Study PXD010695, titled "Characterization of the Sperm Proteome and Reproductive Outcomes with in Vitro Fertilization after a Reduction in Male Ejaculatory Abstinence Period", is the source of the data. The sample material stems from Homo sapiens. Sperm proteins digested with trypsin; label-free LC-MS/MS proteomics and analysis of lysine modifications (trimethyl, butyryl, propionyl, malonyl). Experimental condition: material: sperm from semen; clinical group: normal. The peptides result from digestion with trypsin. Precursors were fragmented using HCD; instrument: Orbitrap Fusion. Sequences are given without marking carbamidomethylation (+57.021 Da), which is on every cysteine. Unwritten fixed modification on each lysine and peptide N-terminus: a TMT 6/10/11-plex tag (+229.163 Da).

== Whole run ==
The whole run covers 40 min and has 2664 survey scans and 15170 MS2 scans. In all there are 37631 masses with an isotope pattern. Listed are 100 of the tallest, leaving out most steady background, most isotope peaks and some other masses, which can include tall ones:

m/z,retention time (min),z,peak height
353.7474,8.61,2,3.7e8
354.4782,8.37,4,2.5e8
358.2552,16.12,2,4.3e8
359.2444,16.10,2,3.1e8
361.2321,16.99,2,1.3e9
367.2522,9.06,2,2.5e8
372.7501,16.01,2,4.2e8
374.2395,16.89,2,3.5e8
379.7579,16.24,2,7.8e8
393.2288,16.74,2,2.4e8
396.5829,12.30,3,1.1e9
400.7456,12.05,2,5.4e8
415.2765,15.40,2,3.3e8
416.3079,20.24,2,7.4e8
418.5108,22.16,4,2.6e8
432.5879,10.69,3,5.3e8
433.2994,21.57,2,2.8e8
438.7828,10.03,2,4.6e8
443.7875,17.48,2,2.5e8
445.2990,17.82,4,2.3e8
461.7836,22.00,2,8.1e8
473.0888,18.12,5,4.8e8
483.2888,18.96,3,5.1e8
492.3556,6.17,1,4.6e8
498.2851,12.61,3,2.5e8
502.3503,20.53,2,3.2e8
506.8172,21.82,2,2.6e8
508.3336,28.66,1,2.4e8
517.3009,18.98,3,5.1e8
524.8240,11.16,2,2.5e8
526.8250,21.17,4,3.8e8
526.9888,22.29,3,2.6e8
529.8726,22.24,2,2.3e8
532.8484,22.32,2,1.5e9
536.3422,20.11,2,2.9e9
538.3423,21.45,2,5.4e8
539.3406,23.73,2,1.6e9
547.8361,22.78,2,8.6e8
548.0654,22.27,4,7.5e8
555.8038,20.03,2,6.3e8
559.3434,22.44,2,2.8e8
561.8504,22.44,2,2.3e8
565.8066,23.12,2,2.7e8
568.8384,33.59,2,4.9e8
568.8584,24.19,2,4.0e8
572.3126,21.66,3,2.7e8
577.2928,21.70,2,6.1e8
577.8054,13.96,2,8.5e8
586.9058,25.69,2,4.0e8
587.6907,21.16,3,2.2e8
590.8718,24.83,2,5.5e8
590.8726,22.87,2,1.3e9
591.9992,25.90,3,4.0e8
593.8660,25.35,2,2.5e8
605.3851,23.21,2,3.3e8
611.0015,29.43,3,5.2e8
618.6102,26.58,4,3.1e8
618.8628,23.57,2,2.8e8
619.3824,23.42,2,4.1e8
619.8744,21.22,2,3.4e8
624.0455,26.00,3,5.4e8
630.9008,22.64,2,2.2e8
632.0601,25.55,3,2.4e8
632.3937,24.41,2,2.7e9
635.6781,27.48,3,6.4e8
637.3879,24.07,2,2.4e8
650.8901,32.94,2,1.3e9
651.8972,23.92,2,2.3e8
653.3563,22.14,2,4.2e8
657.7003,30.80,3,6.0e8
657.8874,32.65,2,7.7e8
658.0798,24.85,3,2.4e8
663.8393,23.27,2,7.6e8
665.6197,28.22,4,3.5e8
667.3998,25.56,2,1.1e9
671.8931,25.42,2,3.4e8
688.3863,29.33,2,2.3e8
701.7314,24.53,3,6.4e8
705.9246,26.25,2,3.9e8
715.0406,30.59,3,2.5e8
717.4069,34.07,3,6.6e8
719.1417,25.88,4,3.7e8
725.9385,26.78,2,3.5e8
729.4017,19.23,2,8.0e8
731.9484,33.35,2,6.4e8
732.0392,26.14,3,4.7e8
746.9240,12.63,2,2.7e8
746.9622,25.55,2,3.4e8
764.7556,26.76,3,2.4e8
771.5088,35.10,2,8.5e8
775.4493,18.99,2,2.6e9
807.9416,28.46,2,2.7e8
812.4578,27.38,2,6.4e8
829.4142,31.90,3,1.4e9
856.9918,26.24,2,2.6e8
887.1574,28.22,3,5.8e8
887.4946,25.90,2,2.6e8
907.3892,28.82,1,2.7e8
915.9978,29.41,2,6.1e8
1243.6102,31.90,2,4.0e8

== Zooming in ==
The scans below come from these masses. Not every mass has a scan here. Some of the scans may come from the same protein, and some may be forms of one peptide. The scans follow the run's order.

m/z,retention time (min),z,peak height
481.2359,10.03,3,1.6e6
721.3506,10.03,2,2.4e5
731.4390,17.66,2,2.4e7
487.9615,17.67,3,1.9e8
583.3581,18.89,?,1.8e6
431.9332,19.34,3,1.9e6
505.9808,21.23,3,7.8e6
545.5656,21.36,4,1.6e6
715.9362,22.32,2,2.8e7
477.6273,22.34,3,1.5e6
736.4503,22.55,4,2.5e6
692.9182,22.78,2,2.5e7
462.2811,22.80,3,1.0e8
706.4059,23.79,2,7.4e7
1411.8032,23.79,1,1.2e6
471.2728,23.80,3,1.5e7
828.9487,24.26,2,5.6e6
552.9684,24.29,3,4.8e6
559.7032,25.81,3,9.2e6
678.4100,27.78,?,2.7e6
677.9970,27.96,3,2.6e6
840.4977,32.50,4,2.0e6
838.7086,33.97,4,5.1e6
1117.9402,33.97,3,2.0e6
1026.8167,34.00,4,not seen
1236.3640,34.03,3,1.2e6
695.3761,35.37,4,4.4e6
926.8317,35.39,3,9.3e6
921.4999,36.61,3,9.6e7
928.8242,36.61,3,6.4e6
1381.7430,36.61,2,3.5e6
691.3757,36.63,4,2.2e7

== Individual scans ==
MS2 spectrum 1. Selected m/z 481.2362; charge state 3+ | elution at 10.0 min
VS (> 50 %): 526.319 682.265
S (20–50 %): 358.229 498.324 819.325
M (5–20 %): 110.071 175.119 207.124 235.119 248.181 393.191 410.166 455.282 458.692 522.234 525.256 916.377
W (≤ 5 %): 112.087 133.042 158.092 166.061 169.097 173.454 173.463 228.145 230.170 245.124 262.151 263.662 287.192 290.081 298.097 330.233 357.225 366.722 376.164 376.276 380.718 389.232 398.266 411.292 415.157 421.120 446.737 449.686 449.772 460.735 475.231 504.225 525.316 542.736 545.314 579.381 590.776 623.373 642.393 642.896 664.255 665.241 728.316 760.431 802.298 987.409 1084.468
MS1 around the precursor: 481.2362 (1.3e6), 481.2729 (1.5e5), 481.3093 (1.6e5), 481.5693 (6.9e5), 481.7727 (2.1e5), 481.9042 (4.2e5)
Hits:
  GAPAPHCEMSR: 99%
Protein: Tapasin (TAPBP, O15533)
Identified fragments: imm H at 110.071 | imm R-NH3 at 112.087 | imm C(cam) at 133.042 | y1-NH3+ at 158.092 | int(AP) at 169.097 | y1+ at 175.119 | int(PH-CO) at 207.124 | cleaved tag at 230.170 | int(PH) at 235.119 | y2-NH3+ at 245.124 | y2+ at 262.151 | b1+ at 287.192 | int(CE) at 290.081 | int(HC) at 298.097 | a2+ at 330.233 | b2+ at 358.229 | y3-NH3+ at 376.164 | b6++ at 380.718 | y3+ at 393.191 | y6++ at 410.166 | int(CEM) at 421.120 | y7-H2O++ at 449.686 | b3+ at 455.282 | y7++ at 458.692 | b7++ at 460.735 | parent-H2O+++ at 475.231 | a4+ at 498.324 | y4-H2O+ at 504.225 | y4+ at 522.234 | b8++ at 525.256 | b4+ at 526.319 | y9++ at 542.736 | b9++ at 590.776 | b5+ at 623.373 | y5-H2O+ at 664.255 | y5-NH3+ at 665.241 | y5+ at 682.265 | b6+ at 760.431 | y6-NH3+ at 802.298 | y6+ at 819.325 | y7+ at 916.377 | y8+ at 987.409 | y9+ at 1084.468

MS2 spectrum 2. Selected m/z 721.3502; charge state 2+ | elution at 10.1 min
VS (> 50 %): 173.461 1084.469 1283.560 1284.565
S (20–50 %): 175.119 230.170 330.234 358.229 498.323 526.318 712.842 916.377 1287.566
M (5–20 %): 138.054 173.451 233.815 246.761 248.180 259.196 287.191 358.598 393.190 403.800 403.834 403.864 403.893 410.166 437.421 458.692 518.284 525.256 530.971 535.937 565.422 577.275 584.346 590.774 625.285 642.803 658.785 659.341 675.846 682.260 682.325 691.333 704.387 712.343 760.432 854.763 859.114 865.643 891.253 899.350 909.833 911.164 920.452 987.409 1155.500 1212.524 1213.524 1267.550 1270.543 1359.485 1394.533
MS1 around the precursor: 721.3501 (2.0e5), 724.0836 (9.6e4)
Same neutral mass as scan 1, at another charge and at about the same time. The peaks in common include scan 1's y1+, y3+, y5+, y6++, y7+, y7++, y8+ and y9+.
Hits:
  GAPAPHCEMSR: 99%
Protein: Tapasin (TAPBP, O15533)
Identified fragments: y1+ at 175.119 | cleaved tag at 230.170 | a1+ at 259.196 | b1+ at 287.191 | a2+ at 330.234 | b2+ at 358.229 | y3+ at 393.190 | y6++ at 410.166 | y7++ at 458.692 | a4+ at 498.323 | b8++ at 525.256 | b4+ at 526.318 | b9++ at 590.774 | b10-H2O++ at 625.285 | y5+ at 682.260 | parent-H2O++ at 712.343 | parent-NH3++ at 712.842 | b6+ at 760.432 | y7-NH3+ at 899.350 | y7+ at 916.377 | b7+ at 920.452 | y8+ at 987.409 | y9+ at 1084.469 | y10+ at 1155.500

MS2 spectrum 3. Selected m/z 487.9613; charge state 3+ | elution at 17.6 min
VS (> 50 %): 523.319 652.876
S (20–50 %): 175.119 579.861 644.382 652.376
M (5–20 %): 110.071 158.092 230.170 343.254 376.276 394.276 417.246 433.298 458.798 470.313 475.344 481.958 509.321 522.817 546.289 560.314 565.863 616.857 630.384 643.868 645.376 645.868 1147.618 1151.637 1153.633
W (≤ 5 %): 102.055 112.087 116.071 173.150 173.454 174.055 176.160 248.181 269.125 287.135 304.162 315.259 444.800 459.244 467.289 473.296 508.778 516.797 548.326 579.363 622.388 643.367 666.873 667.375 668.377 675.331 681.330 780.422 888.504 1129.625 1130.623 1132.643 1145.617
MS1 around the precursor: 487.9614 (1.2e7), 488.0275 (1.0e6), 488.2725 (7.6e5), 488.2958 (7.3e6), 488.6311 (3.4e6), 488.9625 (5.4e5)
Hits:
  LSKEEIER: 99%
Protein: Heat shock 70 kDa protein 1-like (HSPA1L, P34931) (or a close relative)
Identified fragments: imm E at 102.055 | imm R-NH3 at 112.087 | y1-NH3+ at 158.092 | y1+ at 175.119 | cleaved tag at 230.170 | y2-NH3+ at 287.135 | y2+ at 304.162 | a1+ at 315.259 | b1+ at 343.254 | b3++ at 394.276 | y3+ at 417.246 | b4++ at 458.798 | parent-H2O+++ at 481.958 | y6++ at 516.797 | b5++ at 523.319 | y4+ at 546.289 | y7++ at 560.314 | b6++ at 579.861 | b7++ at 644.382 | y5+ at 675.331

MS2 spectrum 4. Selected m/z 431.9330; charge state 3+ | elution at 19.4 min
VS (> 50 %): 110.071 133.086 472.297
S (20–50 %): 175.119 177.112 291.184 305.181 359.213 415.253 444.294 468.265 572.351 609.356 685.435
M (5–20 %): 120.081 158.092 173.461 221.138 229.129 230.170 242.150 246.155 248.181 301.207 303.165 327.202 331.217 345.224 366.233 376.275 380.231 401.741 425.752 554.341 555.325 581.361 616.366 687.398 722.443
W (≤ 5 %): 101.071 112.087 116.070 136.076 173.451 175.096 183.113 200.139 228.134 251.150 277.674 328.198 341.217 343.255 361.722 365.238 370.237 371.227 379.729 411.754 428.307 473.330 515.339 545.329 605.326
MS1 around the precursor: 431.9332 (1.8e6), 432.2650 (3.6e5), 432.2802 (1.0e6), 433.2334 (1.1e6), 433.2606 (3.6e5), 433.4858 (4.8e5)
Hits:
  ELHLQVVAR: 99%
Protein: Conserved oligomeric Golgi complex subunit 5 (COG5, Q9UP83)
Identified fragments: imm Q at 101.071 | imm H at 110.071 | imm R-NH3 at 112.087 | y1-NH3+ at 158.092 | y1+ at 175.119 | int(QV-CO) at 200.139 | int(QV) at 228.134 | y2-NH3+ at 229.129 | cleaved tag at 230.170 | int(LQ) at 242.150 | y2+ at 246.155 | int(LH) at 251.150 | b3++ at 305.181 | int(QVV) at 327.202 | y3-NH3+ at 328.198 | a1+ at 331.217 | int(LQV) at 341.217 | y3+ at 345.224 | b1+ at 359.213 | b4++ at 361.722 | y7++ at 411.754 | b5++ at 425.752 | y4+ at 444.294 | b2+ at 472.297 | y5-NH3+ at 555.325 | y5+ at 572.351 | a3+ at 581.361 | b3+ at 609.356 | y6+ at 685.435 | b4+ at 722.443

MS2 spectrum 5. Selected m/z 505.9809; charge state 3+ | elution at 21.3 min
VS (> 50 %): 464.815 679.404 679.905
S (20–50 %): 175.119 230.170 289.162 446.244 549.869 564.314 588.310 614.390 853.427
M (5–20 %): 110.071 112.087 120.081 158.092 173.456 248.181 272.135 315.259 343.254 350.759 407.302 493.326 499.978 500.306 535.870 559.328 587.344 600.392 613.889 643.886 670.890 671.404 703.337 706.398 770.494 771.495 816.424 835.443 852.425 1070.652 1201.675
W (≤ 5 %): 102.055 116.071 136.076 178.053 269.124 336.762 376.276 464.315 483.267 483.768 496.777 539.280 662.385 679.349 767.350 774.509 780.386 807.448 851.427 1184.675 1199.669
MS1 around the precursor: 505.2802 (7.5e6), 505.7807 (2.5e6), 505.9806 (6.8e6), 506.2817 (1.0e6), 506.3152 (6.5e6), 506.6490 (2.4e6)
Hits: unassigned

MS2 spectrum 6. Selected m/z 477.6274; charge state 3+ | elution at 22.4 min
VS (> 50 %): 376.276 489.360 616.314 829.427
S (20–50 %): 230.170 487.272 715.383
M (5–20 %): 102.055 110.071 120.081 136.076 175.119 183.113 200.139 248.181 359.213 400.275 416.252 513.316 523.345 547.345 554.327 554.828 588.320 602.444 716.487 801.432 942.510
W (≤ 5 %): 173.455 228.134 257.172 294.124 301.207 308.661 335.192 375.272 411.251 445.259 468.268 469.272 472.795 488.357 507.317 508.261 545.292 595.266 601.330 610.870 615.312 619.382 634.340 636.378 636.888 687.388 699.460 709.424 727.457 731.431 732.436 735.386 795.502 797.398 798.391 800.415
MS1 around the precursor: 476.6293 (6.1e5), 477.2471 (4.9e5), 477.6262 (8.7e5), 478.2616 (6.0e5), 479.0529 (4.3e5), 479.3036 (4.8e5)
Hits:
  EQEVNILK: 99%
Protein: Myosin-9 (MYH9, P35579)
Identified fragments: imm E at 102.055 | int(NI-CO) at 200.139 | int(NI) at 228.134 | cleaved tag at 230.170 | b1+ at 359.213 | y1+ at 376.276 | b2+ at 487.272 | y2+ at 489.360 | a3+ at 588.320 | y3+ at 602.444 | b3+ at 616.314 | a4+ at 687.388 | y4-NH3+ at 699.460 | b4+ at 715.383 | y4+ at 716.487 | a5+ at 801.432 | b5+ at 829.427 | b6+ at 942.510

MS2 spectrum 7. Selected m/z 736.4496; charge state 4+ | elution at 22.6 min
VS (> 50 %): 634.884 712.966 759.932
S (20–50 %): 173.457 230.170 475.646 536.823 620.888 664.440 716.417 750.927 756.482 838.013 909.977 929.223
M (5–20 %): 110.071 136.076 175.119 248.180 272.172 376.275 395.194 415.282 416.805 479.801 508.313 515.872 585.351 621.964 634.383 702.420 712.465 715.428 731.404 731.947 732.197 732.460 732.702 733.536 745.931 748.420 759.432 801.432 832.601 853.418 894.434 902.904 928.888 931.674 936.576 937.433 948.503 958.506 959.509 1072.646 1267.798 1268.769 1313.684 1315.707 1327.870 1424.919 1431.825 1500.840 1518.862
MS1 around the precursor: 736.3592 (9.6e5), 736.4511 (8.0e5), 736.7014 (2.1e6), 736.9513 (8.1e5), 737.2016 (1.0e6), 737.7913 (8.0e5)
Hits:
  KLEEGGPVYSPPAEVVVKK: 99%
Protein: Mitochondrial proton/calcium exchanger protein (LETM1, O95202)
Identified fragments: imm Y at 136.076 | cleaved tag at 230.170 | y1+ at 376.275 | int(PPAE) at 395.194 | b3++ at 415.282 | y3++ at 416.805 | y9+++ at 475.646 | b4++ at 479.801 | b5++ at 508.313 | y5++ at 515.872 | b6++ at 536.823 | b7++ at 585.351 | b8++ at 634.884 | y8++ at 664.440 | y9++ at 712.966 | b9++ at 716.417 | parent-H2O++++ at 731.947 | parent-NH3++++ at 732.197 | y2+ at 733.536 | y17+++ at 748.420 | b10-H2O++ at 750.927 | y10++ at 756.482 | b10++ at 759.932 | y3+ at 832.601 | y11++ at 838.013 | y4+ at 931.674 | b14-NH3++ at 948.503 | b6+ at 1072.646 | b8+ at 1268.769 | y8+ at 1327.870 | y9+ at 1424.919 | b9+ at 1431.825 | b10-H2O+ at 1500.840 | b10+ at 1518.862

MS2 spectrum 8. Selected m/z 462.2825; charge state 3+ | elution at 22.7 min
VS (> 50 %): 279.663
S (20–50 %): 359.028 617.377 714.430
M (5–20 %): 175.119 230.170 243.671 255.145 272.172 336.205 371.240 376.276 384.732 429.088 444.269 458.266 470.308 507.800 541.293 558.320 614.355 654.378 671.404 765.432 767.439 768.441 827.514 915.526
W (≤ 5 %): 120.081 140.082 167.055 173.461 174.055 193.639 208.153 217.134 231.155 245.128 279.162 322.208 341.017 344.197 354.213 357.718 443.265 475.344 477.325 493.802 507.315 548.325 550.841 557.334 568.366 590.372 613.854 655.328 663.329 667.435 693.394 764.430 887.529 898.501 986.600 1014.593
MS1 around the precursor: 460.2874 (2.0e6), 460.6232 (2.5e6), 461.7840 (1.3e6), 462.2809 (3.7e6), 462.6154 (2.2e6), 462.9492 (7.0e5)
Hits:
  RGDLPFVVPR: 99%
Protein: Myosin-9 (MYH9, P35579)
Identified fragments: imm F at 120.081 | y1+ at 175.119 | b1++ at 193.639 | int(PF-CO) at 217.134 | cleaved tag at 230.170 | int(PF) at 245.128 | y2-NH3+ at 255.145 | y2+ at 272.172 | b3++ at 279.663 | b4++ at 336.205 | int(PFV) at 344.197 | y3-NH3+ at 354.213 | y6++ at 357.718 | y3+ at 371.240 | b5++ at 384.732 | int(PFVV) at 443.265 | b6++ at 458.266 | y4+ at 470.308 | b7++ at 507.800 | b3-NH3+ at 541.293 | b8-H2O++ at 548.325 | b8++ at 557.334 | b3+ at 558.320 | y5+ at 617.377 | b4-NH3+ at 654.378 | b4+ at 671.404 | y6+ at 714.430 | y7+ at 827.514 | a6+ at 887.529 | b6-NH3+ at 898.501 | b6+ at 915.526 | a7+ at 986.600 | b7+ at 1014.593

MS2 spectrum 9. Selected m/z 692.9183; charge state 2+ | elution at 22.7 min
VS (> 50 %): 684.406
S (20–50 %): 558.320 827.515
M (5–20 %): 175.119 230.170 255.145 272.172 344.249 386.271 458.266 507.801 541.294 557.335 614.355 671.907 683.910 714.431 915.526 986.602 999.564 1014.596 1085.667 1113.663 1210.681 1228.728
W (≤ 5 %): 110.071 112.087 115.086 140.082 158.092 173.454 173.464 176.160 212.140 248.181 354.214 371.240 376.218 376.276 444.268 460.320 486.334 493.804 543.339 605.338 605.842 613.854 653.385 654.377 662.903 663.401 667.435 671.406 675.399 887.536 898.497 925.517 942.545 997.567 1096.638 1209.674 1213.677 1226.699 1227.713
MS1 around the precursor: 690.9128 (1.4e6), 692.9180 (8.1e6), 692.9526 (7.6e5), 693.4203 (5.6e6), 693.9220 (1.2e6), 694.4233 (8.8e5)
The same neutral mass as scan 8, at another charge and at about the same time. The peaks in common include scan 8's b7+, b7++, b8++, y1+, y2+, y3+, y6+ and y7+.
Hits:
  RGDLPFVVPR: 99%
Protein: Myosin-9 (MYH9, P35579)
Identified fragments: imm R-NH3 at 112.087 | y1-NH3+ at 158.092 | y1+ at 175.119 | cleaved tag at 230.170 | y2-NH3+ at 255.145 | y2+ at 272.172 | y3-NH3+ at 354.214 | y3+ at 371.240 | b5-NH3++ at 376.218 | b1+ at 386.271 | b6++ at 458.266 | b7++ at 507.801 | b3-NH3+ at 541.294 | b8++ at 557.335 | b3+ at 558.320 | b4-NH3+ at 654.377 | b4+ at 671.406 | parent-H2O++ at 683.910 | parent-NH3++ at 684.406 | y6+ at 714.431 | y7+ at 827.515 | a6+ at 887.536 | b6-NH3+ at 898.497 | b6+ at 915.526 | y8-NH3+ at 925.517 | y8+ at 942.545 | a7+ at 986.602 | b7-NH3+ at 997.567 | y9+ at 999.564 | b7+ at 1014.596 | a8+ at 1085.667 | b8-NH3+ at 1096.638 | b8+ at 1113.663

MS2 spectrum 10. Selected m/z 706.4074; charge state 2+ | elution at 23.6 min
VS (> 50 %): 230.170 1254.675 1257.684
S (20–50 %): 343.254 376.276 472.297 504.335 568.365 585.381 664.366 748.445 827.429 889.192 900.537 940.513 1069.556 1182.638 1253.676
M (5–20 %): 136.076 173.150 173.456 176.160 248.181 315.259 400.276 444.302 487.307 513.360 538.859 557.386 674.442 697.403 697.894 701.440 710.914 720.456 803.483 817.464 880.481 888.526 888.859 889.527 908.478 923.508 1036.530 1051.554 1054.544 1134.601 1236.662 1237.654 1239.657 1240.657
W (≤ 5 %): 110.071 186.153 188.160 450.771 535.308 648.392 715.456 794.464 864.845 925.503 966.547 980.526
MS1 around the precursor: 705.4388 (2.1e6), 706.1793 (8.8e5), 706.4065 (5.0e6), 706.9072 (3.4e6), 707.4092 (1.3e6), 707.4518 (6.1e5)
Hits:
  LELYCQK: 99%
Protein: Testis-expressed protein 101 (TEX101, Q9BY14)
Identified fragments: imm Y at 136.076 | cleaved tag at 230.170 | a1+ at 315.259 | b1+ at 343.254 | y1+ at 376.276 | a2+ at 444.302 | b2+ at 472.297 | y2-NH3+ at 487.307 | y2+ at 504.335 | a3+ at 557.386 | b3+ at 585.381 | y3+ at 664.366 | parent-H2O++ at 697.403 | parent-NH3++ at 697.894 | b4+ at 748.445 | y4+ at 827.429 | a5+ at 880.481 | b5+ at 908.478 | y5+ at 940.513 | b6+ at 1036.530 | y6-H2O+ at 1051.554 | y6+ at 1069.556

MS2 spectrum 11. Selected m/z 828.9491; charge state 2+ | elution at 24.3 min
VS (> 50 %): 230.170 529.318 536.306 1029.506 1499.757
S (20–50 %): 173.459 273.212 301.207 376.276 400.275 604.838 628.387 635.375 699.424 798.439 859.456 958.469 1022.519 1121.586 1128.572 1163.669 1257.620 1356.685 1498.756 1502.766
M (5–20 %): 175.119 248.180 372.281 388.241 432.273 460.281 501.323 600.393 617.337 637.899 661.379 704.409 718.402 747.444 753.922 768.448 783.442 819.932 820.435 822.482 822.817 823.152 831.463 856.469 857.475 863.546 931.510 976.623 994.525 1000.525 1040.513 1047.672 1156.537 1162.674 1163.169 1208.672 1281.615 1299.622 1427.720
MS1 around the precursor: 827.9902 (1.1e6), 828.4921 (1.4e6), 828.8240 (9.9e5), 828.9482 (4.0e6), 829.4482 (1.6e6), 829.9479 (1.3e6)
Hits:
  AVEVACYVCK: 99%
Protein: Dual specificity mitogen-activated protein kinase kinase 4 (MAP2K4, P45985)
Identified fragments: cleaved tag at 230.170 | a1+ at 273.212 | b1+ at 301.207 | a2+ at 372.281 | y1+ at 376.276 | b2+ at 400.275 | a3+ at 501.323 | b3+ at 529.318 | y2+ at 536.306 | a4+ at 600.393 | b4+ at 628.387 | y3+ at 635.375 | b5+ at 699.424 | y4+ at 798.439 | parent-NH3++ at 820.435 | a6+ at 831.463 | b6+ at 859.456 | y5+ at 958.469 | a7+ at 994.525 | b7+ at 1022.519 | y6+ at 1029.506 | b8+ at 1121.586 | y7+ at 1128.572 | y8+ at 1257.620 | b9+ at 1281.615 | y9+ at 1356.685

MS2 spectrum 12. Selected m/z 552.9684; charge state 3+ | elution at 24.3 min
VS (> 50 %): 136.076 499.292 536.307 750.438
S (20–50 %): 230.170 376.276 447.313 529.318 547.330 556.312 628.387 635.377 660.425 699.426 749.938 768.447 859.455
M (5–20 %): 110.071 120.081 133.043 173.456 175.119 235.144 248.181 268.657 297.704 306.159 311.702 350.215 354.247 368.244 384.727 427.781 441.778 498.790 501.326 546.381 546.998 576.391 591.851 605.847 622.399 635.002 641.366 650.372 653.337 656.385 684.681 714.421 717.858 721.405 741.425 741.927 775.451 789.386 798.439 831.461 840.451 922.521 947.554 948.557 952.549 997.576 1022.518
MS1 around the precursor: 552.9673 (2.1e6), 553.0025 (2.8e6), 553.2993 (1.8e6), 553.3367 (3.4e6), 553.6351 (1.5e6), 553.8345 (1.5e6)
The same neutral mass as scan 11, in a different charge state and at about the same time. Shared peaks include scan 11's b4+, b5+, b6+, b7+, y1+, y2+, y3+ and y4+.
Hits:
  AVEVACYVCK: 99%
Protein: Dual specificity mitogen-activated protein kinase kinase 4 (MAP2K4, P45985)
Identified fragments: imm C(cam) at 133.043 | imm Y at 136.076 | cleaved tag at 230.170 | y2++ at 268.657 | y1+ at 376.276 | a3+ at 501.326 | b3+ at 529.318 | y2+ at 536.307 | b4+ at 628.387 | y3+ at 635.377 | b5+ at 699.426 | y4+ at 798.439 | a6+ at 831.461 | b6+ at 859.455 | b7+ at 1022.518

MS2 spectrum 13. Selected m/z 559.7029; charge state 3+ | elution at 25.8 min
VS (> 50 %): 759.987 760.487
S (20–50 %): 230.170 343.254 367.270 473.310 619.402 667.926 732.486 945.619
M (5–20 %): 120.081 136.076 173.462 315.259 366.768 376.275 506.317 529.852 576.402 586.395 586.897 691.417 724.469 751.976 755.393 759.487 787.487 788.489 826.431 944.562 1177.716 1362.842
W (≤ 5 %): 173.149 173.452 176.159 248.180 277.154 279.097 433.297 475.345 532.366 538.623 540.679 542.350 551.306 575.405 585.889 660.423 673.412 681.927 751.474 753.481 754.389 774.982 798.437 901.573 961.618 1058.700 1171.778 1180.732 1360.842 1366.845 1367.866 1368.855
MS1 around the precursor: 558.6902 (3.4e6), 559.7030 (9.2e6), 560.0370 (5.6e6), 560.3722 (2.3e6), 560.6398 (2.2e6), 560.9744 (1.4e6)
Hits:
  IYLLPDKK: 99%
Protein: Synaptotagmin-7 (SYT7, O43581)
Identified fragments: imm Y at 136.076 | cleaved tag at 230.170 | int(YL) at 277.154 | a1+ at 315.259 | b1+ at 343.254 | y2++ at 367.270 | y1+ at 376.275 | y4++ at 473.310 | b2+ at 506.317 | y5++ at 529.852 | y6++ at 586.395 | y6++ 13C at 586.897 | b3+ at 619.402 | y7++ at 667.926 | b4+ at 732.486 | b6+ at 944.562 | y4+ at 945.619 | y5+ at 1058.700 | y6+ at 1171.778
Looks chimeric with: ASYFGAYDTVK/3 at m/z 560.64, with y2+ at 475.345 | b3+ at 551.306 | y4+ at 691.417 | b5+ at 755.393 | b6+ at 826.431

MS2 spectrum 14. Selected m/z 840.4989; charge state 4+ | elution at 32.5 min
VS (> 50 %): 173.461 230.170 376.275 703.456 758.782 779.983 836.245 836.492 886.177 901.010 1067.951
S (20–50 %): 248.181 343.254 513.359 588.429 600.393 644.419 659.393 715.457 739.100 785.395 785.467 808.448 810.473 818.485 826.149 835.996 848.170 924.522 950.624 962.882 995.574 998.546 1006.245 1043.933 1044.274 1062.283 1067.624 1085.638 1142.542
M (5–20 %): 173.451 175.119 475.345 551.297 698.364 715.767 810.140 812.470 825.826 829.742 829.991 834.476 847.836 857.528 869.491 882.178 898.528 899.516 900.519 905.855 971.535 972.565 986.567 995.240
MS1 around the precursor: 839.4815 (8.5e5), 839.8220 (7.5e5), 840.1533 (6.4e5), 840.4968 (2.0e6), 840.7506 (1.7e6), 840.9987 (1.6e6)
Hits:
  LTSLAAALDENKDGKVNIDDLVK: 99%
Protein: Mitochondrial proton/calcium exchanger protein (LETM1, O95202)
Identified fragments: cleaved tag at 230.170 | b1+ at 343.254 | y1+ at 376.275 | y2+ at 475.345 | y3+ at 588.429 | b4+ at 644.419 | y4+ at 703.456 | b5+ at 715.457 | y13+++ at 715.767 | b15+++ at 739.100 | y14+++ at 758.782 | y10++ at 779.983 | b17+++ at 810.140 | b17+++ 13C at 810.473 | y5+ at 818.485 | parent-H2O++++ at 835.996 | parent-NH3++++ at 836.245 | parent-NH3++++ 13C at 836.492 | b18+++ at 847.836 | b18+++ 13C at 848.170 | b7+ at 857.528 | y18+++ at 882.178 | b19+++ at 886.177 | b13++ at 901.010 | y19+++ at 905.855 | b20+++ at 924.522 | y21+++ at 972.565 | b22+++ at 995.240 | b22+++ 13C at 995.574 | y22+++ at 1006.245 | b9-H2O+ at 1067.624 | b9+ at 1085.638

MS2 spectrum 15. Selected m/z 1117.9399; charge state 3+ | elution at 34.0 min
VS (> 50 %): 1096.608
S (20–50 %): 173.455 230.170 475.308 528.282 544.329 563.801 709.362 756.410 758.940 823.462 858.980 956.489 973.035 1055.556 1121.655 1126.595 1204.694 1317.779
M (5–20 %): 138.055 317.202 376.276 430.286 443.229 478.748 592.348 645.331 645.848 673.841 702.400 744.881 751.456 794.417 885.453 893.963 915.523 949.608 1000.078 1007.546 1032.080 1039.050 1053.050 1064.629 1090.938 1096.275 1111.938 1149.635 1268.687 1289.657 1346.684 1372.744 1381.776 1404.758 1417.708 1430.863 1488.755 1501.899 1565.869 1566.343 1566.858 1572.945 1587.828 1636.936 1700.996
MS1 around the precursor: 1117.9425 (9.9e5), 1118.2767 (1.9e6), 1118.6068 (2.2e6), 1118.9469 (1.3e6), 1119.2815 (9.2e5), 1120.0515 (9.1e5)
Hits:
  SINPDEAVAYGAAVQAAILM[+15.9949]GDKSEK: 99%
Protein: Heat shock 70 kDa protein 1-like (HSPA1L, P34931)
Identified fragments: cleaved tag at 230.170 | b1+ at 317.202 | y1+ at 376.276 | b2+ at 430.286 | y4++ at 475.308 | b3+ at 544.329 | y3+ at 592.348 | b5+ at 756.410 | b6+ at 885.453 | y4+ at 949.608 | b7+ at 956.489 | y16-CH4SO++ at 1000.078 | y16++ at 1032.080 | b8+ at 1055.556 | y5+ at 1064.629 | parent-CH4SO+++ at 1096.608 | parent-H2O+++ at 1111.938 | y6+ at 1121.655 | b9+ at 1126.595 | y7-CH4SO+ at 1204.694 | y7+ at 1268.687 | b10+ at 1289.657 | y8-CH4SO+ at 1317.779 | b11+ at 1346.684 | y23-CH4SO++ at 1372.744 | y8+ at 1381.776 | y23++ at 1404.758 | b12+ at 1417.708 | y9-CH4SO+ at 1430.863 | b13+ at 1488.755 | y10-CH4SO+ at 1501.899 | y11-CH4SO+ at 1572.945 | b14+ at 1587.828 | y11+ at 1636.936 | y12-CH4SO+ at 1700.996

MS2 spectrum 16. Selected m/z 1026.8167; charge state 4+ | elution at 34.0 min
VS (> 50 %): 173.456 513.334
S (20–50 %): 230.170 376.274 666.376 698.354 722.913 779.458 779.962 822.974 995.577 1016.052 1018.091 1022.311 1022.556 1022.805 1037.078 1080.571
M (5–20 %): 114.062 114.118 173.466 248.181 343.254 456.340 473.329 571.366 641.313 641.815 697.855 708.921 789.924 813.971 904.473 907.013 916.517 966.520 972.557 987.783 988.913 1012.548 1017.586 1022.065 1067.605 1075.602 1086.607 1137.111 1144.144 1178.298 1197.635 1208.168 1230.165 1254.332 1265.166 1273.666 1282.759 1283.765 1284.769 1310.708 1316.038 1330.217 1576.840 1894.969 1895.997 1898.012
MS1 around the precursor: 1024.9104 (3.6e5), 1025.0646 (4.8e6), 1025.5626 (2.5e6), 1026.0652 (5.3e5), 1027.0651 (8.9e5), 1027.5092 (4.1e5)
Hits:
  ILDKCNELLSWLEVNQLAEKDEFDHK with an M+1 precursor: 99%
Protein: Heat shock 70 kDa protein 1-like (HSPA1L, P34931)
Identified fragments: cleaved tag at 230.170 | b1+ at 343.254 | y1+ at 376.274 | b2+ at 456.340 | y2+ at 513.334 | b3+ at 571.366 | b7++ at 666.376 | b8++ at 722.913 | b9++ at 779.458 | b9++ 13C at 779.962 | b10-H2O++ at 813.971 | b10++ at 822.974 | y5+ at 904.473 | b11-H2O++ at 907.013 | y12++ at 966.520 | b12++ at 972.557 | y13++ at 1016.052 | parent-H2O++++ at 1022.065 | parent-NH3++++ at 1022.311 | parent-NH3++++ 13C at 1022.556 | parent-NH3++++ 13C2 at 1022.805 | b13++ at 1037.078 | y14++ at 1080.571 | b14++ at 1086.607 | y15++ at 1137.111 | y23+++ at 1178.298 | b24+++ at 1197.635 | y16++ at 1230.165 | y25+++ at 1254.332 | y17-NH3++ at 1265.166 | y17++ at 1273.666 | y18++ at 1330.217 | y9+ at 1576.840

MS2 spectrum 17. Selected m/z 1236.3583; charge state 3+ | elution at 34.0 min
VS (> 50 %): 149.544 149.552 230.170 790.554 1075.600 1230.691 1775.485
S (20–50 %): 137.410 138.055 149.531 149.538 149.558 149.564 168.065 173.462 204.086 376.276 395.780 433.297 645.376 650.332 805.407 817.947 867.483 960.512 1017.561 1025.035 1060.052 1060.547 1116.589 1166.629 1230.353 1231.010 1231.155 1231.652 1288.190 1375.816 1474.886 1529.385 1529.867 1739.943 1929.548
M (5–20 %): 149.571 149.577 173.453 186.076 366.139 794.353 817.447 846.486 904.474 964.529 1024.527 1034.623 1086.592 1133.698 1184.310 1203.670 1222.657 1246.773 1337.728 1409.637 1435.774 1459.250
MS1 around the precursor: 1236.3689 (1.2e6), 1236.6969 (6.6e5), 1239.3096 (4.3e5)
Hits:
  SGFEPASLKEEVGEEAIVELVEN[+0.9840]GKK with an M+1 precursor: 70%
Protein: Myosin-9 (MYH9, P35579), if the peptide is right
Identified fragments: cleaved tag at 230.170 | y1+ at 376.276 | y3++ at 395.780 | b4+ at 650.332 | y3+ at 790.554 | b11++ at 817.447 | b11++ 13C at 817.947 | b15++ at 1024.527 | b15++ 13C at 1025.035 | y5+ at 1034.623 | b16++ at 1060.052 | b16++ 13C at 1060.547 | b17++ at 1116.589 | y6+ at 1133.698 | parent-NH3+++ at 1230.353 | parent-NH3+++ 13C at 1230.691 | y7+ at 1246.773 | b9+ at 1375.816 | y9+ at 1474.886

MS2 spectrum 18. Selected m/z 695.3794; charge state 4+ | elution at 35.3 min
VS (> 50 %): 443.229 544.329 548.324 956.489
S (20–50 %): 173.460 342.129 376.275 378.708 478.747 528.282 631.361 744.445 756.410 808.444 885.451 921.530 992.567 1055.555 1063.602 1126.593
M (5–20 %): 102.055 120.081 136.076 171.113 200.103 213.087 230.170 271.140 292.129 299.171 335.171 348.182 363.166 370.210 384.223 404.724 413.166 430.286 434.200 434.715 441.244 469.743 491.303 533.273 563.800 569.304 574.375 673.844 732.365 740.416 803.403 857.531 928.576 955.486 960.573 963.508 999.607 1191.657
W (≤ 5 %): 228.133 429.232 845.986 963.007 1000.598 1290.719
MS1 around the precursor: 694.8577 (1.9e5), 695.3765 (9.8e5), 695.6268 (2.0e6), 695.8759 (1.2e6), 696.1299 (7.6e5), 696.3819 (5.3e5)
Relative to scan 15, this peptide measures about 573.31 Da lighter. Recurring here: that scan's b2+, b3+, b5+, b6+, b7+, b8+, b9+ and y1+.
Hits:
  SINPDEAVAYGAAVQAAILM[+15.9949]GDK: 90%
Protein: Heat shock 70 kDa protein 1-like (HSPA1L, P34931) (or a close relative)
Identified fragments: imm E at 102.055 | imm Y at 136.076 | int(AV) at 171.113 | int(QA) at 200.103 | int(PD) at 213.087 | int(IN) at 228.133 | cleaved tag at 230.170 | int(QAA) at 271.140 | int(AYG) at 292.129 | int(AVQ) at 299.171 | int(PDE) at 342.129 | y4++ at 348.182 | int(AYGA) at 363.166 | int(AAVQ) at 370.210 | y1+ at 376.275 | int(QAAI) at 384.223 | y5++ at 404.724 | int(PDEA) at 413.166 | b2+ at 430.286 | y2+ at 491.303 | b3+ at 544.329 | y3+ at 548.324 | y4-CH4SO+ at 631.361 | y5-CH4SO+ at 744.445 | b5+ at 756.410 | y5+ at 808.444 | y6-CH4SO+ at 857.531 | b6+ at 885.451 | y6+ at 921.530 | b7+ at 956.489 | y7+ at 992.567 | y8-CH4SO+ at 999.607 | b8+ at 1055.555 | y8+ at 1063.602 | b9+ at 1126.593 | y9+ at 1191.657 | y10+ at 1290.719

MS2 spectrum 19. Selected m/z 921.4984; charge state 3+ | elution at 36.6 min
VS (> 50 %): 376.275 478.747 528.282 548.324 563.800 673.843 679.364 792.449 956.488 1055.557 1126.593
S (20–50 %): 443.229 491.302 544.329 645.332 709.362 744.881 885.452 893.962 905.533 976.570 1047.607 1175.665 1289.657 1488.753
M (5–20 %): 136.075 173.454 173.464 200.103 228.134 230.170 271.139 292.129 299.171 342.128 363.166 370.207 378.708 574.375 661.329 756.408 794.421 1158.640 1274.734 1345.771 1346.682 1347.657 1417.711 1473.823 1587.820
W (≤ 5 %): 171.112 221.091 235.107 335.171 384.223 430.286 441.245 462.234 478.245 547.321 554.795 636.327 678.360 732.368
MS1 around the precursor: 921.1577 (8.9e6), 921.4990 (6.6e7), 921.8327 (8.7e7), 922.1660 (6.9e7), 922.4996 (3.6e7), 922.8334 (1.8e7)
Relative to scan 18, this peptide measures about 16.02 Da lighter. Recurring here: that scan's b5+, b6+, b7+, b8+, b9+, y1+, y2+ and y3+. Shifted by that mass: that scan's y6+ to 905.533, y7+ to 976.570, y8+ to 1047.607, y9+ to 1175.665.
Hits:
  SINPDEAVAYGAAVQAAILMGDK: 99%
Protein: Heat shock 70 kDa protein 1-like (HSPA1L, P34931) (or a close relative)
Identified fragments: imm Y at 136.075 | int(AV) at 171.112 | int(QA) at 200.103 | int(YG) at 221.091 | int(IN) at 228.134 | cleaved tag at 230.170 | int(AY) at 235.107 | int(QAA) at 271.139 | int(AYG) at 292.129 | int(AVQ) at 299.171 | int(PDE) at 342.128 | int(AYGA) at 363.166 | int(AAVQ) at 370.207 | y1+ at 376.275 | int(QAAI) at 384.223 | b2+ at 430.286 | y2+ at 491.302 | b3+ at 544.329 | y3+ at 548.324 | y4+ at 679.364 | b5+ at 756.408 | y5+ at 792.449 | b6+ at 885.452 | y6+ at 905.533 | b7+ at 956.488 | y7+ at 976.570 | y8+ at 1047.607 | b8+ at 1055.557 | b9+ at 1126.593 | y9-NH3+ at 1158.640 | y9+ at 1175.665 | y10+ at 1274.734 | b10+ at 1289.657 | y11+ at 1345.771 | b11+ at 1346.682 | b12+ at 1417.711 | y13+ at 1473.823 | b13+ at 1488.753 | b14+ at 1587.820

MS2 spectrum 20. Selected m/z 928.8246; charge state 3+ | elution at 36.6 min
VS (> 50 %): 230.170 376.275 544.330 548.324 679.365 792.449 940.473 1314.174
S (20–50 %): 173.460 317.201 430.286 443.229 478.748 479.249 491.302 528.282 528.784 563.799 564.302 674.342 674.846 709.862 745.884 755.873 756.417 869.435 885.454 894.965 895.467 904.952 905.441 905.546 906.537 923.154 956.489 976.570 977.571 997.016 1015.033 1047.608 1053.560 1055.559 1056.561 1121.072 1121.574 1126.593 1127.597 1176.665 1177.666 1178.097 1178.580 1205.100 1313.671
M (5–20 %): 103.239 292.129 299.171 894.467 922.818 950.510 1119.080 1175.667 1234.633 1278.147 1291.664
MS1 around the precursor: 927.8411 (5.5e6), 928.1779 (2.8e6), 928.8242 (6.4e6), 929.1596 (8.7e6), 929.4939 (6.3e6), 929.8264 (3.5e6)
Hits: none found

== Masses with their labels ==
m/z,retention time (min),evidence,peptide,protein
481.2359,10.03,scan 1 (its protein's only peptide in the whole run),GAPAPHCEMSR,TAPBP (rests on one peptide)
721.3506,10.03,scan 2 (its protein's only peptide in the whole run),GAPAPHCEMSR,TAPBP (rests on one peptide)
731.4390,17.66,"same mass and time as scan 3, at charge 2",LSKEEIER,HSPA1L (or a close relative)
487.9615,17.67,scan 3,LSKEEIER,HSPA1L (or a close relative)
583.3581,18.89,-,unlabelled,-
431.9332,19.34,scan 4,ELHLQVVAR,COG5
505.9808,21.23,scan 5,unlabelled,-
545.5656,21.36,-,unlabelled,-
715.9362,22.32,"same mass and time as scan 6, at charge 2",EQEVNILK,MYH9
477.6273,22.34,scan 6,EQEVNILK,MYH9
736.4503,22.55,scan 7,KLEEGGPVYSPPAEVVVKK,LETM1
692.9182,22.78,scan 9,RGDLPFVVPR,MYH9
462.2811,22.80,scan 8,RGDLPFVVPR,MYH9
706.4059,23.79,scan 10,LELYCQK,TEX101
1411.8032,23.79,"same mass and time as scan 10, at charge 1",LELYCQK,TEX101
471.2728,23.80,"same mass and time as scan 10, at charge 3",LELYCQK,TEX101
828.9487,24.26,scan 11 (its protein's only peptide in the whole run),AVEVACYVCK,MAP2K4 (rests on one peptide)
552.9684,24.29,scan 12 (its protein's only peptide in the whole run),AVEVACYVCK,MAP2K4 (rests on one peptide)
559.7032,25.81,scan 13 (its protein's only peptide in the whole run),IYLLPDKK,SYT7 (rests on one peptide)
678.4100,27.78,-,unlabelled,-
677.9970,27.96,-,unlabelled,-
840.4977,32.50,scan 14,LTSLAAALDENKDGKVNIDDLVK,LETM1
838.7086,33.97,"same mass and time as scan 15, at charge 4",SINPDEAVAYGAAVQAAILM[+15.9949]GDKSEK,HSPA1L
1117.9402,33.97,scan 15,SINPDEAVAYGAAVQAAILM[+15.9949]GDKSEK,HSPA1L
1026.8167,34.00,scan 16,ILDKCNELLSWLEVNQLAEKDEFDHK with an M+1 precursor,HSPA1L
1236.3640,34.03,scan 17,SGFEPASLKEEVGEEAIVELVEN[+0.9840]GKK with an M+1 precursor (uncertain),"MYH9, if the peptide is right"
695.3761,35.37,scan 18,SINPDEAVAYGAAVQAAILM[+15.9949]GDK,HSPA1L (or a close relative)
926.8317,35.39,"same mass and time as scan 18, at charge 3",SINPDEAVAYGAAVQAAILM[+15.9949]GDK,HSPA1L (or a close relative)
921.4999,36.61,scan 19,SINPDEAVAYGAAVQAAILMGDK,HSPA1L (or a close relative)
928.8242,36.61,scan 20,unlabelled,-
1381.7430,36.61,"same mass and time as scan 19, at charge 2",SINPDEAVAYGAAVQAAILMGDK,HSPA1L (or a close relative)
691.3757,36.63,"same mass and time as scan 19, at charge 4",SINPDEAVAYGAAVQAAILMGDK,HSPA1L (or a close relative)

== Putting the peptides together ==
- Scans 3, 15, 16, 18 and 19: 4 peptides of Heat shock 70 kDa protein 1-like (HSPA1L, P34931). These scans cover residues 364-389, 512-519 and 572-597 of its 641 residues. 2 of the peptides could also come from a close relative.
- Scans 6, 8 and 9: 2 peptides of Myosin-9 (MYH9, P35579). These scans cover residues 1166-1173 and 1923-1932 of its 1960 residues. Scan 17 may belong here too.
- Scans 7 and 14: 2 peptides of Mitochondrial proton/calcium exchanger protein (LETM1, O95202). These scans cover residues 133-151 and 668-690 of its 739 residues.